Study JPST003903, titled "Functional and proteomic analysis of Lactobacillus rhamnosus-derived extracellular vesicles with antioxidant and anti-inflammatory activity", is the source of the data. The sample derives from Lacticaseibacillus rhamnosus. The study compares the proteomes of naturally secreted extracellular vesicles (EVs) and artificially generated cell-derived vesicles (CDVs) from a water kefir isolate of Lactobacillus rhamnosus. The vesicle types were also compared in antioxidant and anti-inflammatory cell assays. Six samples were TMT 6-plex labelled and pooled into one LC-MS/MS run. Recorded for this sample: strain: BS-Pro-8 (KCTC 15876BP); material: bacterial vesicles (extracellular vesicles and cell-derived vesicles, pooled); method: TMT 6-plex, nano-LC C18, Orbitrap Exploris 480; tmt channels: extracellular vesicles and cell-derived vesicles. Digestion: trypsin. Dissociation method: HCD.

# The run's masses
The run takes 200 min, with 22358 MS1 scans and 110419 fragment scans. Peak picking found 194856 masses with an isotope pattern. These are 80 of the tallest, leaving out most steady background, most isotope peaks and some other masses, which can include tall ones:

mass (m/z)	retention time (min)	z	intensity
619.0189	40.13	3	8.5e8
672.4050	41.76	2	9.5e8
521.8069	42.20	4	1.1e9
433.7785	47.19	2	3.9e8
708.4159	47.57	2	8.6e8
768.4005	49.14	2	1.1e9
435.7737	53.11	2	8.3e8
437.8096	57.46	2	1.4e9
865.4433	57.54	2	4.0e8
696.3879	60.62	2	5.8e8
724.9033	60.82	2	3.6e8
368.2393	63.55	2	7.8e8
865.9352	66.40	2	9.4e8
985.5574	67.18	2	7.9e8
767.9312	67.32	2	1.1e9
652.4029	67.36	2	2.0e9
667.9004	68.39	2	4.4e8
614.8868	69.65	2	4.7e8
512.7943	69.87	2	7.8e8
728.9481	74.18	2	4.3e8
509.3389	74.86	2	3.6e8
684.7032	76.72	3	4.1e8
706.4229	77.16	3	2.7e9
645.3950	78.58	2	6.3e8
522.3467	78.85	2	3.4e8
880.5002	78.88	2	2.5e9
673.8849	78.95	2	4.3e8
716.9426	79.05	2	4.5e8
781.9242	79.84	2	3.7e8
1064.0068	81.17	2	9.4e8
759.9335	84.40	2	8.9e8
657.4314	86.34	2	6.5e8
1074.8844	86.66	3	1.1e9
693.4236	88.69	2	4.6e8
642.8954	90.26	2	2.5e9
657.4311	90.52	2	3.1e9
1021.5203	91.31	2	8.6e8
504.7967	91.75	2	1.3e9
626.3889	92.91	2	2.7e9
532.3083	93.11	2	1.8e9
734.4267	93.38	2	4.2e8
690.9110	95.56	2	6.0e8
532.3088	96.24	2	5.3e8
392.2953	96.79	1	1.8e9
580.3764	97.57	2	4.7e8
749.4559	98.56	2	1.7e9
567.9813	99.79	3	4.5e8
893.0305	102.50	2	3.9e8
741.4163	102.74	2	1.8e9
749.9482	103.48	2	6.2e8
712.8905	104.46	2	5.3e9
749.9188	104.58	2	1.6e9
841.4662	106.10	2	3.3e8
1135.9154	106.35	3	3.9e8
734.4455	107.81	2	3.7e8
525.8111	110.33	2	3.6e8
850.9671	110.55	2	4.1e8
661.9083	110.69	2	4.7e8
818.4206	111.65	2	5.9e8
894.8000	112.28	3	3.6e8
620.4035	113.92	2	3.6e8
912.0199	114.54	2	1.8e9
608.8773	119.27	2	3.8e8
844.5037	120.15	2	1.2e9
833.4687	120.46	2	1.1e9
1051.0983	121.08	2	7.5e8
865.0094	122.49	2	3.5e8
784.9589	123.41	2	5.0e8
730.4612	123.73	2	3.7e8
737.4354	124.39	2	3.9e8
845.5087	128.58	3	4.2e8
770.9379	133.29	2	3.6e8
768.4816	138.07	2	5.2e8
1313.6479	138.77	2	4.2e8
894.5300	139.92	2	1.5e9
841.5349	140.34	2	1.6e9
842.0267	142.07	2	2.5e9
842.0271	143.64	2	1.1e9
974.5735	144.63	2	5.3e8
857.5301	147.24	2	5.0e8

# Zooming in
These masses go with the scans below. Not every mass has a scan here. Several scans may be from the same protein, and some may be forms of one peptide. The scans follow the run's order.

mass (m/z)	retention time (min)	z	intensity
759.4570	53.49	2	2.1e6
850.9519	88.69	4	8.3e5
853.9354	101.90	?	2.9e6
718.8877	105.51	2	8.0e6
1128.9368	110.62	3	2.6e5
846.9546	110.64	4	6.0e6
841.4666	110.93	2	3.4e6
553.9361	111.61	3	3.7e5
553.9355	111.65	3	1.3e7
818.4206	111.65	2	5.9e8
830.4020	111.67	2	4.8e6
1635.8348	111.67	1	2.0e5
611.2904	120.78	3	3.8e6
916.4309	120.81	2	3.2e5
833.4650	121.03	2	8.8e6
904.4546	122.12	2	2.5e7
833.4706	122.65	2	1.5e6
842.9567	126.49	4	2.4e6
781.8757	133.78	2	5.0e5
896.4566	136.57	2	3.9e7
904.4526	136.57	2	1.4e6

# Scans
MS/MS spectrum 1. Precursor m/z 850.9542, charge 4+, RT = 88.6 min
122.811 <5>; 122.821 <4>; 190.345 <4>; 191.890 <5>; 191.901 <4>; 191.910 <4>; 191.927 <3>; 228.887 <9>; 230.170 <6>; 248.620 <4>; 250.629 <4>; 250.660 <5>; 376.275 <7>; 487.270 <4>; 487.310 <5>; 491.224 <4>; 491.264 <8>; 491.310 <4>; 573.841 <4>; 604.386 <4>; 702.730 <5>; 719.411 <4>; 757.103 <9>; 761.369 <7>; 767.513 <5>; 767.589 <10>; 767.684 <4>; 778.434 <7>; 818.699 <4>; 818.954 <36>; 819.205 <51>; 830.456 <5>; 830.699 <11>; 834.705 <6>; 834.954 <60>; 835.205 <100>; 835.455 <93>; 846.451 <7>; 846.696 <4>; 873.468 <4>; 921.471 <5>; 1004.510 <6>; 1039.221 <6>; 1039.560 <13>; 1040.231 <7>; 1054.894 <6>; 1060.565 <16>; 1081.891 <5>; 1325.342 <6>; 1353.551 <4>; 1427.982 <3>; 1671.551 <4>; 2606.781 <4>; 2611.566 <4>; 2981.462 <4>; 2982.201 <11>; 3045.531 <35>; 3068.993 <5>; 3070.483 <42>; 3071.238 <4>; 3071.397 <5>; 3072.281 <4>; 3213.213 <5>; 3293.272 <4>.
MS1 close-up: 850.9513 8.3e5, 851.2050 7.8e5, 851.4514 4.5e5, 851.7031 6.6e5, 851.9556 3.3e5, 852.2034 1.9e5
Matched peaks: 376.28: y1 | 604.39: y3 | 719.41: y4 | 921.47: y6 | 573.84: b6(2+) | 778.43: b14(3+) | 1004.51: y7-64 | 834.95: precursor-64(4+) | 846.45: precursor-18(4+) | 846.70: precursor-17(4+) | 230.17: whole tag | 835.21: precursor-64(4+) iso1 | 835.46: precursor-64(4+) iso2
Rank 1: [TMT6plex]-DTIK[TMT6plex]TEEEM[Oxidation]K[TMT6plex]PVLDM[Oxidation]SDDEVK[TMT6plex]
How sure: 0.90
Source protein: Uncharacterized protein (BWR10_11775, A0A0E3CPJ0)

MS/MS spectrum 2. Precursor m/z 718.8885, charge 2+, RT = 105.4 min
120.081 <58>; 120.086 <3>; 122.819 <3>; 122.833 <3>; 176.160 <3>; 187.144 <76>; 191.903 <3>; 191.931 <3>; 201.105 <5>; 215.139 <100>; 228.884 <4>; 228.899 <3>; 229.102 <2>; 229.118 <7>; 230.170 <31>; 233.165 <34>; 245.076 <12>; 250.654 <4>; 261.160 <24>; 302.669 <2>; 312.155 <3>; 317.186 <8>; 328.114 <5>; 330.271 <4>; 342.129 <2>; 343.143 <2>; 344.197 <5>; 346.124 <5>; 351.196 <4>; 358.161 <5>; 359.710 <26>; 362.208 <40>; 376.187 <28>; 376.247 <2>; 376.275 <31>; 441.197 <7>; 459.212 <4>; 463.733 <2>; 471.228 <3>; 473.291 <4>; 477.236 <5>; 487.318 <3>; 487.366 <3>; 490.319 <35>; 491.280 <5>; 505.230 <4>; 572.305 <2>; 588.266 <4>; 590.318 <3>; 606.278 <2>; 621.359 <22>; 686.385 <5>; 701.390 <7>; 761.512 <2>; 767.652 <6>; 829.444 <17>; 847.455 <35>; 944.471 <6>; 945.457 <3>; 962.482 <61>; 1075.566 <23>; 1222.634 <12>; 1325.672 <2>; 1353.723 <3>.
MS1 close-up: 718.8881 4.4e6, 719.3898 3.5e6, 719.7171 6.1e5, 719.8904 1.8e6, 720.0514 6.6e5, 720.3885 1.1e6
Matched peaks: 376.28: y1 | 490.32: y2 | 621.36: y3 | 847.46: y5 | 962.48: y6 | 1075.57: y7 | 1222.63: y8 | 215.14: b2 | 362.21: b3 | 590.32: b5 | 473.29: y2-17 | 701.39: y4-17 | 829.44: y5-18 | 944.47: y6-18 | 945.46: y6-17 | 344.20: b3-18 | 572.31: b5-18 | 187.14: a2 | 201.11: internal PM-28 | 229.10: internal PM | 229.12: internal LD | 233.17: internal LF-28 | 245.08: internal DE | 261.16: internal LF | 342.13: internal DEP | 343.14: internal PMN | 358.16: internal LDE | 376.19: internal FLD | 505.23: internal FLDE | 120.08: imm. F | 230.17: whole tag
Rank 1: TLFLDEPMNK[TMT6plex]
How sure: 0.99
Source protein: Uncharacterized protein (BWR10_11775, A0A0E3CPJ0)

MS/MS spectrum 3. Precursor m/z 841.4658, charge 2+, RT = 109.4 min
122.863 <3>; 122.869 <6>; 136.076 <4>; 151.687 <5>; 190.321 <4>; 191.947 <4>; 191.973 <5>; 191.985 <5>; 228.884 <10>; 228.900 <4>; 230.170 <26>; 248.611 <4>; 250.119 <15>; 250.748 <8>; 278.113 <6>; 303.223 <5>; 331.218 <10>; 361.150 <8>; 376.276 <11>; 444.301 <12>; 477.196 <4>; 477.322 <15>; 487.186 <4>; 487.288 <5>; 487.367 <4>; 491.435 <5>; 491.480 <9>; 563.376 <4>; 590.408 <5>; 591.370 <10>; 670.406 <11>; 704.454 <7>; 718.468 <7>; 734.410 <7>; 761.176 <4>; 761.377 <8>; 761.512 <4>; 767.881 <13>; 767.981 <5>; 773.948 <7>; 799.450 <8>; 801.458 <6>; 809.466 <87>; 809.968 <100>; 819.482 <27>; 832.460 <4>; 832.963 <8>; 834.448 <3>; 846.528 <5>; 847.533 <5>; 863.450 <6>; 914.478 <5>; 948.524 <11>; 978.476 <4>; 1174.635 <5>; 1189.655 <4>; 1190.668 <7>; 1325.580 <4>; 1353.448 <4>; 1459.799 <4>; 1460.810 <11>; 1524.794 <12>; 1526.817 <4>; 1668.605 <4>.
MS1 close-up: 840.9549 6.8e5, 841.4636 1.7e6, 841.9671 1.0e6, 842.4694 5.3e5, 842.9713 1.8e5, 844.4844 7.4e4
Matched peaks: 376.28: y1 | 734.41: y4 | 863.45: y5 | 978.48: y6 | 331.22: b1 | 444.30: b2 | 591.37: b3 | 704.45: b4 | 819.48: b5 | 948.52: b6 | 670.41: y4-64 | 799.45: y5-64 | 914.48: y6-64 | 1174.64: y8-64 | 303.22: a1 | 563.38: a3 | 809.47: precursor-64(2+) | 832.46: precursor-18(2+) | 230.17: whole tag | 809.97: precursor-64(2+) iso1 | 832.96: precursor-18(2+) iso1
Rank 1: [TMT6plex]-TLFLDEPM[Oxidation]NK[TMT6plex]
How sure: 0.99
Source protein: Uncharacterized protein (BWR10_11775, A0A0E3CPJ0)

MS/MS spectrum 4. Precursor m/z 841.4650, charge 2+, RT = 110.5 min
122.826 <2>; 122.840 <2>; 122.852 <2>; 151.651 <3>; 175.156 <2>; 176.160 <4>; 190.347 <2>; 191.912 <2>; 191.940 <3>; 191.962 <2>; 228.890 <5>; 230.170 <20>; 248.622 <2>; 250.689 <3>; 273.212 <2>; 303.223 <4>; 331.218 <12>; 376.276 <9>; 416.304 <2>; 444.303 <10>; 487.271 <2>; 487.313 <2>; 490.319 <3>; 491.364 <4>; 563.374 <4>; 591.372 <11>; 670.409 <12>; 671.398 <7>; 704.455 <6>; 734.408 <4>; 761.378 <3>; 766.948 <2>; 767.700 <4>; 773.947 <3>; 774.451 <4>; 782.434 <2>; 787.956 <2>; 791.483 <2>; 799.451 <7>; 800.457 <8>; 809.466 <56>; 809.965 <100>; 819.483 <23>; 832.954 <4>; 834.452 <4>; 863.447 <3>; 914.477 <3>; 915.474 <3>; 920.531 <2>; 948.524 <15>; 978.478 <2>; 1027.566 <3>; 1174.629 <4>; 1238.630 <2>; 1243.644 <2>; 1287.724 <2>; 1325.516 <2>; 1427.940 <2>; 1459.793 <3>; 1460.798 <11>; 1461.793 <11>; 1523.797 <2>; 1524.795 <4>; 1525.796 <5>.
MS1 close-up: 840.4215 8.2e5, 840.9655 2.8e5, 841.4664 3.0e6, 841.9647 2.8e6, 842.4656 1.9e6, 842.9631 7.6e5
Same precursor as scan 3. Shared peaks include that scan's b3, b4, b5, b6, y1, y4, y5 and y6.
Matched peaks: 376.28: y1 | 490.32: y2 | 734.41: y4 | 863.45: y5 | 978.48: y6 | 1238.63: y8 | 331.22: b1 | 444.30: b2 | 591.37: b3 | 704.46: b4 | 819.48: b5 | 948.52: b6 | 670.41: y4-64 | 799.45: y5-64 | 914.48: y6-64 | 1174.63: y8-64 | 1287.72: y9-64 | 1027.57: b7-18 | 303.22: a1 | 416.30: a2 | 563.37: a3 | 791.48: a5 | 920.53: a6 | 809.47: precursor-64(2+) | 832.95: precursor-17(2+) | 230.17: whole tag | 809.97: precursor-64(2+) iso1 | 915.47: y6-64 iso1
Rank 1: [TMT6plex]-TLFLDEPM[Oxidation]NK[TMT6plex]
How sure: 0.99
Source protein: Uncharacterized protein (BWR10_11775, A0A0E3CPJ0)

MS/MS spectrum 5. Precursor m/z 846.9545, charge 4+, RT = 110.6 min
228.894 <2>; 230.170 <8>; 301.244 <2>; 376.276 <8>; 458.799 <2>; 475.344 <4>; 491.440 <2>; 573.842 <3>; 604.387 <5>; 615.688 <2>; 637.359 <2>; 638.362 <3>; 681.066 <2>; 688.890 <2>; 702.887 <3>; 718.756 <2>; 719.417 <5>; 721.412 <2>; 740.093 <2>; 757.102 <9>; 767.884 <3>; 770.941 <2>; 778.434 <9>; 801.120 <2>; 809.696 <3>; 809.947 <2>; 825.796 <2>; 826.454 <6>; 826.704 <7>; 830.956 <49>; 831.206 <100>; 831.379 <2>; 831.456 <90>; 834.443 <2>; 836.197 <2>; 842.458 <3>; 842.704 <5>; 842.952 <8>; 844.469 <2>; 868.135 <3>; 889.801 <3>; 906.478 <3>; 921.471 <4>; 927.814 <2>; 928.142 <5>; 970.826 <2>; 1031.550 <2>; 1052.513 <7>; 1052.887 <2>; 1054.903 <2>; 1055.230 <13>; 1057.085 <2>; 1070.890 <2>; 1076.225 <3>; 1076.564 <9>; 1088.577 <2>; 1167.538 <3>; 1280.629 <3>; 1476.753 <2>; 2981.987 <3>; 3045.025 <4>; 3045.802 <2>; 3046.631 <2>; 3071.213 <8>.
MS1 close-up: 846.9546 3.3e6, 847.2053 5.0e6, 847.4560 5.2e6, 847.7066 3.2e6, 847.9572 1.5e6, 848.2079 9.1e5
Relative to scan 1, this peptide measures about 16.00 Da lighter. Recurring here: that scan's b6(2+), b14(3+), y1, y3, y4 and y6.
Matched peaks: 376.28: y1 | 475.34: y2 | 604.39: y3 | 719.42: y4 | 834.44: y5 | 921.47: y6 | 1052.51: y7 | 1167.54: y8 | 1280.63: y9 | 1476.75: y11 | 458.80: b4(2+) | 573.84: b6(2+) | 638.36: b7(2+) | 702.89: b8(2+) | 740.09: b13(3+) | 778.43: b14(3+) | 927.81: b18(3+) | 970.83: b19(3+) | 767.88: b9-17(2+) | 830.96: precursor-64(4+) | 842.46: precursor-18(4+) | 842.70: precursor-17(4+) | 230.17: whole tag | 831.21: precursor-64(4+) iso1 | 831.46: precursor-64(4+) iso2 | 842.95: precursor-17(4+) iso1 | 928.14: b18(3+) iso1
Rank 1: [TMT6plex]-DTIK[TMT6plex]TEEEM[Oxidation]K[TMT6plex]PVLDMSDDEVK[TMT6plex]
How sure: 0.99
Source protein: Uncharacterized protein (BWR10_11775, A0A0E3CPJ0)

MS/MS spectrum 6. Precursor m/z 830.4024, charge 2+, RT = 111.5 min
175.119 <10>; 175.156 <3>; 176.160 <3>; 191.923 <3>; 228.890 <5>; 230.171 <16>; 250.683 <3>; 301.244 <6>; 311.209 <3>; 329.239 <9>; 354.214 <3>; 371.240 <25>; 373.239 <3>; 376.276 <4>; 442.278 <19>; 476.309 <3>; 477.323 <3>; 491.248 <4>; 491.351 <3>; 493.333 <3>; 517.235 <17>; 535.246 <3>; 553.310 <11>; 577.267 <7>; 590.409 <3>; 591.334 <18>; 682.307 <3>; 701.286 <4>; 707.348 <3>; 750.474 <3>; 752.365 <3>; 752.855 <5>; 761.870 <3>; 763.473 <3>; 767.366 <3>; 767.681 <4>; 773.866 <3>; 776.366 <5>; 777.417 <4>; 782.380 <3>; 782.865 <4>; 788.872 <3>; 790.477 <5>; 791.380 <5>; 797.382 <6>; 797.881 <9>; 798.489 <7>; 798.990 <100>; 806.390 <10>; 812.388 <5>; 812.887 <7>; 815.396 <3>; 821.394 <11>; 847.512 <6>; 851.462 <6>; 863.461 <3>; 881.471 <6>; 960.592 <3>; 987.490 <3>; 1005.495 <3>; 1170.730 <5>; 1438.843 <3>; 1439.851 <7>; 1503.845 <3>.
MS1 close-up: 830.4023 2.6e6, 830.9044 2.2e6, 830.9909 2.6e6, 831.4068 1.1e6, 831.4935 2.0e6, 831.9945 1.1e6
Matched peaks: 175.12: y1 | 371.24: y3 | 442.28: y4 | 682.31: y6 | 329.24: b1 | 476.31: b2 | 591.33: b3 | 777.42: b4 | 354.21: y3-17 | 577.27: y5-18 | 301.24: a1 | 821.39: precursor-18(2+) | 230.17: whole tag
Rank 1: [TMT6plex]-VFDWSNSEAPVR and an aluminium ion in place of three protons (+23.958 Da), position not fixed by the fragments
How sure: 0.90
Source protein: Uncharacterized protein (BWR10_11775, A0A0E3CPJ0)

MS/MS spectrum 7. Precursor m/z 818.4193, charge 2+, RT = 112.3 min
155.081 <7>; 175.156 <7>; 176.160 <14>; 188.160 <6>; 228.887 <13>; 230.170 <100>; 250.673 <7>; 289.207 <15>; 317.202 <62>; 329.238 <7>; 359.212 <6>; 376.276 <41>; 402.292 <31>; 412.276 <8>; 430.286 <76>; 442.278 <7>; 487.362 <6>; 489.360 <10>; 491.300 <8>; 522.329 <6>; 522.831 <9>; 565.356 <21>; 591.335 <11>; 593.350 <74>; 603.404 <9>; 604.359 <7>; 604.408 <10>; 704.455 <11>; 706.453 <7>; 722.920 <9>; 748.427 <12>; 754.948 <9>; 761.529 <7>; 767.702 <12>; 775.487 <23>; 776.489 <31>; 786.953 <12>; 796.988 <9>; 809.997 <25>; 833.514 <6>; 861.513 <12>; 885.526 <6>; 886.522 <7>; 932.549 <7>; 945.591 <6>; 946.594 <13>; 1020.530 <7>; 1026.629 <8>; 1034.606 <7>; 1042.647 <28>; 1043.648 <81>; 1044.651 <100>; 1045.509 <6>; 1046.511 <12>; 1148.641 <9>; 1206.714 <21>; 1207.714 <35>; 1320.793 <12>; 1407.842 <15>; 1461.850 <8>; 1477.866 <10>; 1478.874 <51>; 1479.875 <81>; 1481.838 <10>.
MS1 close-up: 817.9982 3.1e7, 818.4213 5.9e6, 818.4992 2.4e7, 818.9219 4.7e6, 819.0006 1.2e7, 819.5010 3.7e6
Compared with scan 6, the neutral mass is about 23.97 Da lighter. The peaks in common include scan 6's b1, b3 and y4.
Matched peaks: 442.28: y4 | 1045.51: y9 | 329.24: b1 | 591.34: b3 | 230.17: whole tag
Rank 1: [TMT6plex]-VFDWSNSEAPVR
How sure: 0.90
Source protein: Uncharacterized protein (BWR10_11775, A0A0E3CPJ0)
Probable second peptide in the scan: [TMT6plex]-SIYPGIATNLK[TMT6plex], 2+, precursor 818.00. Ions: 376.28: y1 | 430.29: b2 | 489.36: y2 | 593.35: b3 | 603.40: y3 | 704.46: y4 | 775.49: y5 | 945.59: y7 | 1042.65: y8

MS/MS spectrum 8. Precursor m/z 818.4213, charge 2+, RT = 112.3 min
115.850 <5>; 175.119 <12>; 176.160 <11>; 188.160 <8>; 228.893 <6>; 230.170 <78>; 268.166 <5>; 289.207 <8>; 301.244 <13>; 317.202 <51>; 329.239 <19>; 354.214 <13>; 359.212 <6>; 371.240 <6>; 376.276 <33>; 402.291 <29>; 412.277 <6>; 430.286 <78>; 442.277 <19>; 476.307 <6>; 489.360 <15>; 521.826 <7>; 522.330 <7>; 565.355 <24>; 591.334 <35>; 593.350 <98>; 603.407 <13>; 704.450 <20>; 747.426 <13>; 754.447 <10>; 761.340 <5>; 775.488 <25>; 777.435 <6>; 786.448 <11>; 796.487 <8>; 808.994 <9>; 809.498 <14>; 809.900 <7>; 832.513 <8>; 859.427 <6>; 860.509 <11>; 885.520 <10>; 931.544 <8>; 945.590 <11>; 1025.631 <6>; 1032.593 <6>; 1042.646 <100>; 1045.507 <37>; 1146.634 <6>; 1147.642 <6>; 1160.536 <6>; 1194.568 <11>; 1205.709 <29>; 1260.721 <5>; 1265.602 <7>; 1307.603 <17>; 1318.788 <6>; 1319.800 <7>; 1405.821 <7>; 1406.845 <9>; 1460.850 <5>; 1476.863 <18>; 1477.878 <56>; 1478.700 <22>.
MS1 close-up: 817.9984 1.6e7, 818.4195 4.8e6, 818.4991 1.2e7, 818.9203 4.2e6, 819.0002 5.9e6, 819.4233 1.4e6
The same precursor as scan 7 and at about the same time. The peaks in common include that scan's b1, b3, y4 and y9.
Matched peaks: 175.12: y1 | 371.24: y3 | 442.28: y4 | 859.43: y8 | 1045.51: y9 | 1160.54: y10 | 1307.60: y11 | 329.24: b1 | 476.31: b2 | 591.33: b3 | 1194.57: b8 | 1265.60: b9 | 354.21: y3-17 | 301.24: a1 | 809.90: precursor-17(2+) | 230.17: whole tag
Rank 1: [TMT6plex]-VFDWSNSEAPVR
How sure: 0.99
Source protein: Uncharacterized protein (BWR10_11775, A0A0E3CPJ0)
Probable second peptide in the scan: [TMT6plex]-SIYPGIATNLK[TMT6plex], 2+, precursor 818.00. Ions: 376.28: y1 | 430.29: b2 | 489.36: y2 | 593.35: b3 | 603.41: y3 | 704.45: y4 | 747.43: b5 | 775.49: y5 | 860.51: b6 | 931.54: b7 | 945.59: y7 | 1032.59: b8 | 1042.65: y8 | 1146.63: b9 | 1205.71: y9 | 1318.79: y10

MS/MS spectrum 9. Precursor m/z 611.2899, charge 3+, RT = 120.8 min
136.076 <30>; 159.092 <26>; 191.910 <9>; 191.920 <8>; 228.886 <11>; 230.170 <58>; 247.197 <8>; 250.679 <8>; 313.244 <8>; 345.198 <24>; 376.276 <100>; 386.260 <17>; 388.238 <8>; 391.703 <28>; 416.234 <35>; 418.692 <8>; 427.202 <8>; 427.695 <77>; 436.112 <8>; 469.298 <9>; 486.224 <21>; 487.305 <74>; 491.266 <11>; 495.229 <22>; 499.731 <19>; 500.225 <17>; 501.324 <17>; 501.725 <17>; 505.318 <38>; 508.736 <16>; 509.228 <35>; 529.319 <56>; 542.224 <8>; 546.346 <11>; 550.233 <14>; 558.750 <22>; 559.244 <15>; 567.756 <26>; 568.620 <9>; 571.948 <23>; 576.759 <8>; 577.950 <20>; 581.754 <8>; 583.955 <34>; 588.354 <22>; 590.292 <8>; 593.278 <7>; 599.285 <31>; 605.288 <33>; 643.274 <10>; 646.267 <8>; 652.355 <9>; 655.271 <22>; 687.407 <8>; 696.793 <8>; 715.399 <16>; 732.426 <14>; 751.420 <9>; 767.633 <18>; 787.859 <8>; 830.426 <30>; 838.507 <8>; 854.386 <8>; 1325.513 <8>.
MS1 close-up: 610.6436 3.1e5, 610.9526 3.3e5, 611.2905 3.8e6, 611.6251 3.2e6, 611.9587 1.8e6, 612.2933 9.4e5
Matched peaks: 376.28: y1 | 505.32: y2 | 652.36: y3 | 345.20: b1 | 416.23: b2 | 529.32: b3 | 715.40: b4 | 854.39: b5 | 487.31: y2-18 | 588.35: y3-64 | 751.42: y4-64 | 550.23: y6-18(2+) | 643.27: y7-18(2+) | 388.24: a2 | 501.32: a3 | 687.41: a4 | 605.29: precursor-18(3+) | 136.08: imm. Y | 159.09: imm. W | 230.17: whole tag
Rank 1: [TMT6plex]-DALWDYYM[Oxidation]EK[TMT6plex] with an aluminium ion in place of three protons (+23.958 Da); the site is not settled
How sure: 0.90
Source protein: Uncharacterized protein (BWR10_11775, A0A0E3CPJ0)

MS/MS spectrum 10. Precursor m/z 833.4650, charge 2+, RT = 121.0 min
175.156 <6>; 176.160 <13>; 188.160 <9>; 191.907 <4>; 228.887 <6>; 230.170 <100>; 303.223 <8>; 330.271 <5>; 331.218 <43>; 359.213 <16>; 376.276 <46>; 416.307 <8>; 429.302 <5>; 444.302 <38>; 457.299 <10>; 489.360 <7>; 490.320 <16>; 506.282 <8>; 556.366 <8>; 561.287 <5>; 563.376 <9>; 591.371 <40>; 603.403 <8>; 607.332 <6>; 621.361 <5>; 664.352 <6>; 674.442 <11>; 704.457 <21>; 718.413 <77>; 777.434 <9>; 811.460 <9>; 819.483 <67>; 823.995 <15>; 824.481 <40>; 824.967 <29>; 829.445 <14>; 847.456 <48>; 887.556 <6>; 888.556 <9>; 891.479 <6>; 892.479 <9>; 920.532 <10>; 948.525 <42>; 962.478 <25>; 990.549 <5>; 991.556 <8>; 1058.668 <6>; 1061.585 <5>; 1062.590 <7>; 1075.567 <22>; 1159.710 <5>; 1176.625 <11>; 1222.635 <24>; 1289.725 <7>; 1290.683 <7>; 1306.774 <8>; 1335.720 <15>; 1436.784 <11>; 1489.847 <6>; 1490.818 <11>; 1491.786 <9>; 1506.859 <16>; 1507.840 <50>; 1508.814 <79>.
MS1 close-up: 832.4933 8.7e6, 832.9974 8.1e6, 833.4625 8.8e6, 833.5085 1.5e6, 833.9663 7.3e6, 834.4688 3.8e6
Against scan 2, this peptide measures about 229.15 Da heavier. Recurring here: scan 2's y1, y2, y3, y5, y6, y7 and y8. Moved by the same mass: scan 2's b2 to 444.30, b3 to 591.37, b5 to 819.48.
Matched peaks: 376.28: y1 | 490.32: y2 | 621.36: y3 | 718.41: y4 | 847.46: y5 | 962.48: y6 | 1075.57: y7 | 1222.64: y8 | 1335.72: y9 | 331.22: b1 | 444.30: b2 | 591.37: b3 | 704.46: b4 | 819.48: b5 | 948.53: b6 | 1176.63: b8 | 829.45: y5-18 | 303.22: a1 | 416.31: a2 | 563.38: a3 | 920.53: a6 | 230.17: whole tag
Rank 1: [TMT6plex]-TLFLDEPMNK[TMT6plex]
How sure: 0.99
Source protein: Uncharacterized protein (BWR10_11775, A0A0E3CPJ0)

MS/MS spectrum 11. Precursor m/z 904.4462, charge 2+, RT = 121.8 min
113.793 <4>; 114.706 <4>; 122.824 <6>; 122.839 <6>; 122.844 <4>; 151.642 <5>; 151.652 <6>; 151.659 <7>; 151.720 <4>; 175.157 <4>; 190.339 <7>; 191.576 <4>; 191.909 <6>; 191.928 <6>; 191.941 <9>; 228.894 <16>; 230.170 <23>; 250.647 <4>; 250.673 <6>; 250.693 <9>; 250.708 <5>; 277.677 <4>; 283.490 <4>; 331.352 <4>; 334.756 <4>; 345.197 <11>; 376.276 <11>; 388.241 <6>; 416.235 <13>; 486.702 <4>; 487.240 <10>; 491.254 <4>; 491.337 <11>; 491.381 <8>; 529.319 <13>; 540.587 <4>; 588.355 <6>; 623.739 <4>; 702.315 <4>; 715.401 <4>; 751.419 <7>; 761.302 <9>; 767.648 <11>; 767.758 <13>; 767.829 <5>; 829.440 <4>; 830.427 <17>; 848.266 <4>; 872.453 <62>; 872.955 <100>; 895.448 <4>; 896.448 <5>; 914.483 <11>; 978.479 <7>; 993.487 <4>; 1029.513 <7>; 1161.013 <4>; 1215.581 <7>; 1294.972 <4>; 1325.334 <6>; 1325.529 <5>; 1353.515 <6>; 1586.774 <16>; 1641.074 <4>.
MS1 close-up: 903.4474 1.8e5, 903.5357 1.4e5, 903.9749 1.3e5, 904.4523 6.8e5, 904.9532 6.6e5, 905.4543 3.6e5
Against scan 9, this peptide measures about 23.97 Da lighter. Shared peaks include that scan's b1, b2, b3, b4 and y1. Shifted by that mass: that scan's b5 to 830.43.
Matched peaks: 376.28: y1 | 978.48: y5 | 345.20: b1 | 416.24: b2 | 529.32: b3 | 715.40: b4 | 830.43: b5 | 993.49: b6 | 588.36: y3-64 | 751.42: y4-64 | 914.48: y5-64 | 1029.51: y6-64 | 388.24: a2 | 872.45: precursor-64(2+) | 895.45: precursor-18(2+) | 230.17: whole tag | 872.96: precursor-64(2+) iso1
Rank 1: [TMT6plex]-DALWDYYM[Oxidation]EK[TMT6plex]
How sure: 0.90
Source protein: Uncharacterized protein (BWR10_11775, A0A0E3CPJ0)

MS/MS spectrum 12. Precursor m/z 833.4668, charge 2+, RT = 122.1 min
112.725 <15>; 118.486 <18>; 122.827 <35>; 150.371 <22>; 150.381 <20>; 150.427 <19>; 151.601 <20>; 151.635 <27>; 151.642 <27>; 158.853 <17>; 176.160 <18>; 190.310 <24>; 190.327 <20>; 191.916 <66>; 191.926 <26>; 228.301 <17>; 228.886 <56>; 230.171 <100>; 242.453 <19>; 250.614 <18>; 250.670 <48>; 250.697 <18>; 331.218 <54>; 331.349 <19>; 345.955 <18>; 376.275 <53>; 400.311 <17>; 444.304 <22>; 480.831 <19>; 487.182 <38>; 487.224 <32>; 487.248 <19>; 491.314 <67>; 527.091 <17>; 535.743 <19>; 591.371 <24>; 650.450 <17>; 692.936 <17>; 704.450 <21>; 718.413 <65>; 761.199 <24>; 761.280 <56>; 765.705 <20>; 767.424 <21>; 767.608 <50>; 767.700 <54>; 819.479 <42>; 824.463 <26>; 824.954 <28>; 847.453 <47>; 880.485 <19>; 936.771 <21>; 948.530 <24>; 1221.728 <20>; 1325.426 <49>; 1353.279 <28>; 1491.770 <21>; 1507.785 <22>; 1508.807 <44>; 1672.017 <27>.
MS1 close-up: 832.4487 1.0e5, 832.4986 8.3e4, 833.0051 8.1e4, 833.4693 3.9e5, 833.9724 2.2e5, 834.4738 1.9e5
Same precursor as scan 10. Recurring here: scan 10's b2, b3, b4, b5, b6, y1, y4 and y5.
Matched peaks: 376.28: y1 | 718.41: y4 | 847.45: y5 | 331.22: b1 | 444.30: b2 | 591.37: b3 | 704.45: b4 | 819.48: b5 | 948.53: b6 | 824.46: precursor-18(2+) | 824.95: precursor-17(2+) | 230.17: whole tag
Rank 1: [TMT6plex]-TLFLDEPMNK[TMT6plex]
How sure: 0.99
Source protein: Uncharacterized protein (BWR10_11775, A0A0E3CPJ0)

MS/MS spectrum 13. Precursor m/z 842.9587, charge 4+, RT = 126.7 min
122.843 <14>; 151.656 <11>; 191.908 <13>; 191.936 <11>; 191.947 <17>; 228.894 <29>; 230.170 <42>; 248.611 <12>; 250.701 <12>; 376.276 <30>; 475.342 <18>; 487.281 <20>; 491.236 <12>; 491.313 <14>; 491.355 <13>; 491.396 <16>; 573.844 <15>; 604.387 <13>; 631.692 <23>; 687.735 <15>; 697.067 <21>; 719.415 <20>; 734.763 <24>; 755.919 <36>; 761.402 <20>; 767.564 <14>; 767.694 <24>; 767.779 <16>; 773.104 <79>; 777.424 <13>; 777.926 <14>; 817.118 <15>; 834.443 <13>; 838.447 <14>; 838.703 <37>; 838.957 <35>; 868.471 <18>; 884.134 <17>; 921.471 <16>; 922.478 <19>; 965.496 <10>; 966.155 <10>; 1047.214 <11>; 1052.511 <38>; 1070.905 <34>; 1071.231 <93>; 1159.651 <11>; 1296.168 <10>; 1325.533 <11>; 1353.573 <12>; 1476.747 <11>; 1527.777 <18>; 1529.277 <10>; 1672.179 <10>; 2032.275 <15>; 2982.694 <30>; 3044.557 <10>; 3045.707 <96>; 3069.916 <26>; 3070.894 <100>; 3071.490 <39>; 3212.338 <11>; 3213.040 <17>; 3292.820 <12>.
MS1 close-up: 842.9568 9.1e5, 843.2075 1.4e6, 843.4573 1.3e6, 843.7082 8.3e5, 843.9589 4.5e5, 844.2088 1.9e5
Relative to scan 5, this peptide measures about 15.98 Da lighter. The peaks in common include that scan's y1, y2, y3, y4, y5, y6, y7 and y11. Moved by the same mass, divided by the ion's charge: scan 5's b13(3+) to 734.76, b14(3+) to 773.10, b18(3+) to 922.48, b19(3+) to 965.50.
Matched peaks: 376.28: y1 | 475.34: y2 | 604.39: y3 | 719.42: y4 | 834.44: y5 | 921.47: y6 | 1052.51: y7 | 1476.75: y11 | 573.84: b6(2+) | 631.69: b10(3+) | 697.07: b12(3+) | 734.76: b13(3+) | 773.10: b14(3+) | 884.13: b17(3+) | 922.48: b18(3+) | 965.50: b19(3+) | 838.45: precursor-18(4+) | 838.70: precursor-17(4+) | 230.17: whole tag | 838.96: precursor-17(4+) iso1
Rank 1: [TMT6plex]-DTIK[TMT6plex]TEEEMK[TMT6plex]PVLDMSDDEVK[TMT6plex]
How sure: 0.99
Source protein: Uncharacterized protein (BWR10_11775, A0A0E3CPJ0)

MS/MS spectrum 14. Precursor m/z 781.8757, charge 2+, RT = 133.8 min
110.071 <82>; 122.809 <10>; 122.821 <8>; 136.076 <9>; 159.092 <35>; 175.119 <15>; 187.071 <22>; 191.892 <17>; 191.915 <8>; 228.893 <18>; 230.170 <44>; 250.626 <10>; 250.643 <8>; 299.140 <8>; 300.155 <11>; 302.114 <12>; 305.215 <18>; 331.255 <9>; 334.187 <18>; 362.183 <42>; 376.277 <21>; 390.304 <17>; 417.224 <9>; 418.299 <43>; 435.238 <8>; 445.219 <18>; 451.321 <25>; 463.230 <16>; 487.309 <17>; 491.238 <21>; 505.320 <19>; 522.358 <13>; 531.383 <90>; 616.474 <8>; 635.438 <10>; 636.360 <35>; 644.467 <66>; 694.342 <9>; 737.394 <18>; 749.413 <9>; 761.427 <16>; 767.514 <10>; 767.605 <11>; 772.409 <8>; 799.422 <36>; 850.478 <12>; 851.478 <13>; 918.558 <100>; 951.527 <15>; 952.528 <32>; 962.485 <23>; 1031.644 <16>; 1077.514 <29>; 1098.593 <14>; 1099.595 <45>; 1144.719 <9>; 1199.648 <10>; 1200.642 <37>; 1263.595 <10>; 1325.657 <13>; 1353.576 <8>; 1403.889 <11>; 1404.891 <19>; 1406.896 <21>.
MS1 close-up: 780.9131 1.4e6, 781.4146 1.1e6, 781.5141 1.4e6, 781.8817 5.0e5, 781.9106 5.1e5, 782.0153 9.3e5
Matched peaks: 376.28: y1 | 505.32: y2 | 636.36: y3 | 799.42: y4 | 962.49: y5 | 1077.51: y6 | 1263.60: y7 | 187.07: b2 | 300.16: b3 | 487.31: y2-18 | 136.08: imm. Y | 159.09: imm. W | 230.17: whole tag
Rank 1: DALWDYYMEK[TMT6plex]
How sure: 0.99
Source protein: Uncharacterized protein (BWR10_11775, A0A0E3CPJ0)

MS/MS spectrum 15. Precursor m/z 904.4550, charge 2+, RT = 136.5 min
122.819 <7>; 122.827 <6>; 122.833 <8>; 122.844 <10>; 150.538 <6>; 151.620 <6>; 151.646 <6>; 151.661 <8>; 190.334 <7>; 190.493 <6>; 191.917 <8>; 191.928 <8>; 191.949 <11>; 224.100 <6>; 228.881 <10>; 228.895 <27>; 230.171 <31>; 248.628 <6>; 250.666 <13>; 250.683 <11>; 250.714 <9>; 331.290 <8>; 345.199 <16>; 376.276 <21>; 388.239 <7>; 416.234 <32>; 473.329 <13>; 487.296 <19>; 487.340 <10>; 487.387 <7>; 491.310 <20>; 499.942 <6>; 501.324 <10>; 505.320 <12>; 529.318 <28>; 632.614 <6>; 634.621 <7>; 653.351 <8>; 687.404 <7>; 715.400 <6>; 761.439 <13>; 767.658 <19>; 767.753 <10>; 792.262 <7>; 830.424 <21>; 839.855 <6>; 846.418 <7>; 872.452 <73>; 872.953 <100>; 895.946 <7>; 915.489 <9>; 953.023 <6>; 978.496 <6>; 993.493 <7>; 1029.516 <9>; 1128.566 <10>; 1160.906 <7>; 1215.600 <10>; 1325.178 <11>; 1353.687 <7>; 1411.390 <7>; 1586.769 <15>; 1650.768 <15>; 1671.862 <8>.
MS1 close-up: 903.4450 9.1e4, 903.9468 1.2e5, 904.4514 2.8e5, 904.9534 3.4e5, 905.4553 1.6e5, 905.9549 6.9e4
The same precursor as scan 11, but 15 min later. Recurring here: that scan's b1, b2, b3, b4, b5, b6 and y1.
Matched peaks: 376.28: y1 | 505.32: y2 | 345.20: b1 | 416.23: b2 | 529.32: b3 | 715.40: b4 | 830.42: b5 | 993.49: b6 | 1029.52: y6-64 | 1215.60: y7-64 | 388.24: a2 | 501.32: a3 | 687.40: a4 | 872.45: precursor-64(2+) | 895.95: precursor-17(2+) | 230.17: whole tag | 872.95: precursor-64(2+) iso1
Rank 1: [TMT6plex]-DALWDYYM[Oxidation]EK[TMT6plex]
How sure: 0.99
Source protein: Uncharacterized protein (BWR10_11775, A0A0E3CPJ0)

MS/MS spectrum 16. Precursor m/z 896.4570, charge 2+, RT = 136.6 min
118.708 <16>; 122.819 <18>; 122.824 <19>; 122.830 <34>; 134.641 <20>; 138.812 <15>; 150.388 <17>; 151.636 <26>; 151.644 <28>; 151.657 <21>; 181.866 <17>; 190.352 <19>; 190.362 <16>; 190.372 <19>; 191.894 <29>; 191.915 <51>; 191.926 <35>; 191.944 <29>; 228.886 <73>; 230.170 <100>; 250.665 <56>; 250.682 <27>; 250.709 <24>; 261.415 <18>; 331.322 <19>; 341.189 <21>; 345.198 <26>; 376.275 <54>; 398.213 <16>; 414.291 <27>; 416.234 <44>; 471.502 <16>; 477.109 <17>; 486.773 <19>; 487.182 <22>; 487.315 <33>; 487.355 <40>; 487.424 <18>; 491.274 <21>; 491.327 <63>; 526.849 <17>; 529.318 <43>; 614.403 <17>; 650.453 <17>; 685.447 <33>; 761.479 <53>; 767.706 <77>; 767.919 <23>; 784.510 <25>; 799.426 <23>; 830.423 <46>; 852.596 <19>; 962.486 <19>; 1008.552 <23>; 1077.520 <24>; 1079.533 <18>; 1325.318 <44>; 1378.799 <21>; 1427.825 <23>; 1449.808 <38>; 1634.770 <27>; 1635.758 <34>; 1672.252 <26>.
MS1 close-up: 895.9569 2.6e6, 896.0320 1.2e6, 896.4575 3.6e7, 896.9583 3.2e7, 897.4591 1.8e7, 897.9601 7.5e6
Compared with scan 14, the neutral mass is about 229.16 Da heavier. The peaks in common include scan 14's y1, y4, y5 and y6. Shifted by that mass: scan 14's b2 to 416.23, b3 to 529.32.
Matched peaks: 376.28: y1 | 799.43: y4 | 962.49: y5 | 1077.52: y6 | 345.20: b1 | 416.23: b2 | 529.32: b3 | 830.42: b5 | 230.17: whole tag
Rank 1: [TMT6plex]-DALWDYYMEK[TMT6plex]
How sure: 0.99
Source protein: Uncharacterized protein (BWR10_11775, A0A0E3CPJ0)

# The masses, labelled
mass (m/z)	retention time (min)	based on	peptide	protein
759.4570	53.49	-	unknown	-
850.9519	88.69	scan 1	[TMT6plex]-DTIK[TMT6plex]TEEEM[Oxidation]K[TMT6plex]PVLDM[Oxidation]SDDEVK[TMT6plex]	Uncharacterized protein (A0A0E3CPJ0)
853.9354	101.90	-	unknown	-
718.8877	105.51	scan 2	TLFLDEPMNK[TMT6plex]	Uncharacterized protein (A0A0E3CPJ0)
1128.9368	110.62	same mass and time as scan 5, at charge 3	[TMT6plex]-DTIK[TMT6plex]TEEEM[Oxidation]K[TMT6plex]PVLDMSDDEVK[TMT6plex]	Uncharacterized protein (A0A0E3CPJ0)
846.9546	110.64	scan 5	[TMT6plex]-DTIK[TMT6plex]TEEEM[Oxidation]K[TMT6plex]PVLDMSDDEVK[TMT6plex]	Uncharacterized protein (A0A0E3CPJ0)
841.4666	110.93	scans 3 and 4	[TMT6plex]-TLFLDEPM[Oxidation]NK[TMT6plex]	Uncharacterized protein (A0A0E3CPJ0)
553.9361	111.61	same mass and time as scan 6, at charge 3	[TMT6plex]-VFDWSNSEAPVR with an aluminium ion in place of three protons (+23.958 Da) (unlocalised)	Uncharacterized protein (A0A0E3CPJ0)
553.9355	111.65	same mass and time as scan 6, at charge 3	[TMT6plex]-VFDWSNSEAPVR with an aluminium ion in place of three protons (+23.958 Da); the site is not settled	Uncharacterized protein (A0A0E3CPJ0)
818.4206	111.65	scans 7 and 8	[TMT6plex]-VFDWSNSEAPVR	Uncharacterized protein (A0A0E3CPJ0)
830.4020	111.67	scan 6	[TMT6plex]-VFDWSNSEAPVR with an aluminium ion in place of three protons (+23.958 Da) (unlocalised)	Uncharacterized protein (A0A0E3CPJ0)
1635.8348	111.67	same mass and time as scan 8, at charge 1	[TMT6plex]-VFDWSNSEAPVR	Uncharacterized protein (A0A0E3CPJ0)
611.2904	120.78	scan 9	[TMT6plex]-DALWDYYM[Oxidation]EK[TMT6plex] and an aluminium ion in place of three protons (+23.958 Da), position not fixed by the fragments	Uncharacterized protein (A0A0E3CPJ0)
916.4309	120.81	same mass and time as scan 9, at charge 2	[TMT6plex]-DALWDYYM[Oxidation]EK[TMT6plex] and an aluminium ion in place of three protons (+23.958 Da), position not fixed by the fragments	Uncharacterized protein (A0A0E3CPJ0)
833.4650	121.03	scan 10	[TMT6plex]-TLFLDEPMNK[TMT6plex]	Uncharacterized protein (A0A0E3CPJ0)
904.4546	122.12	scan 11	[TMT6plex]-DALWDYYM[Oxidation]EK[TMT6plex]	Uncharacterized protein (A0A0E3CPJ0)
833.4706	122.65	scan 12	[TMT6plex]-TLFLDEPMNK[TMT6plex]	Uncharacterized protein (A0A0E3CPJ0)
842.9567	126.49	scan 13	[TMT6plex]-DTIK[TMT6plex]TEEEMK[TMT6plex]PVLDMSDDEVK[TMT6plex]	Uncharacterized protein (A0A0E3CPJ0)
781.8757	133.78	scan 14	DALWDYYMEK[TMT6plex]	Uncharacterized protein (A0A0E3CPJ0)
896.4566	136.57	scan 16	[TMT6plex]-DALWDYYMEK[TMT6plex]	Uncharacterized protein (A0A0E3CPJ0)
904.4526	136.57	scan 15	[TMT6plex]-DALWDYYM[Oxidation]EK[TMT6plex]	Uncharacterized protein (A0A0E3CPJ0)

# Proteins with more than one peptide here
- Scans 1, 2, 3, 4, 5, 6, 7, 8, 9, 10, 11, 12, 13, 14, 15 and 16: 4 peptides of Uncharacterized protein (BWR10_11775, A0A0E3CPJ0). These scans cover residues 9-40 and 44-64 of its 73 residues.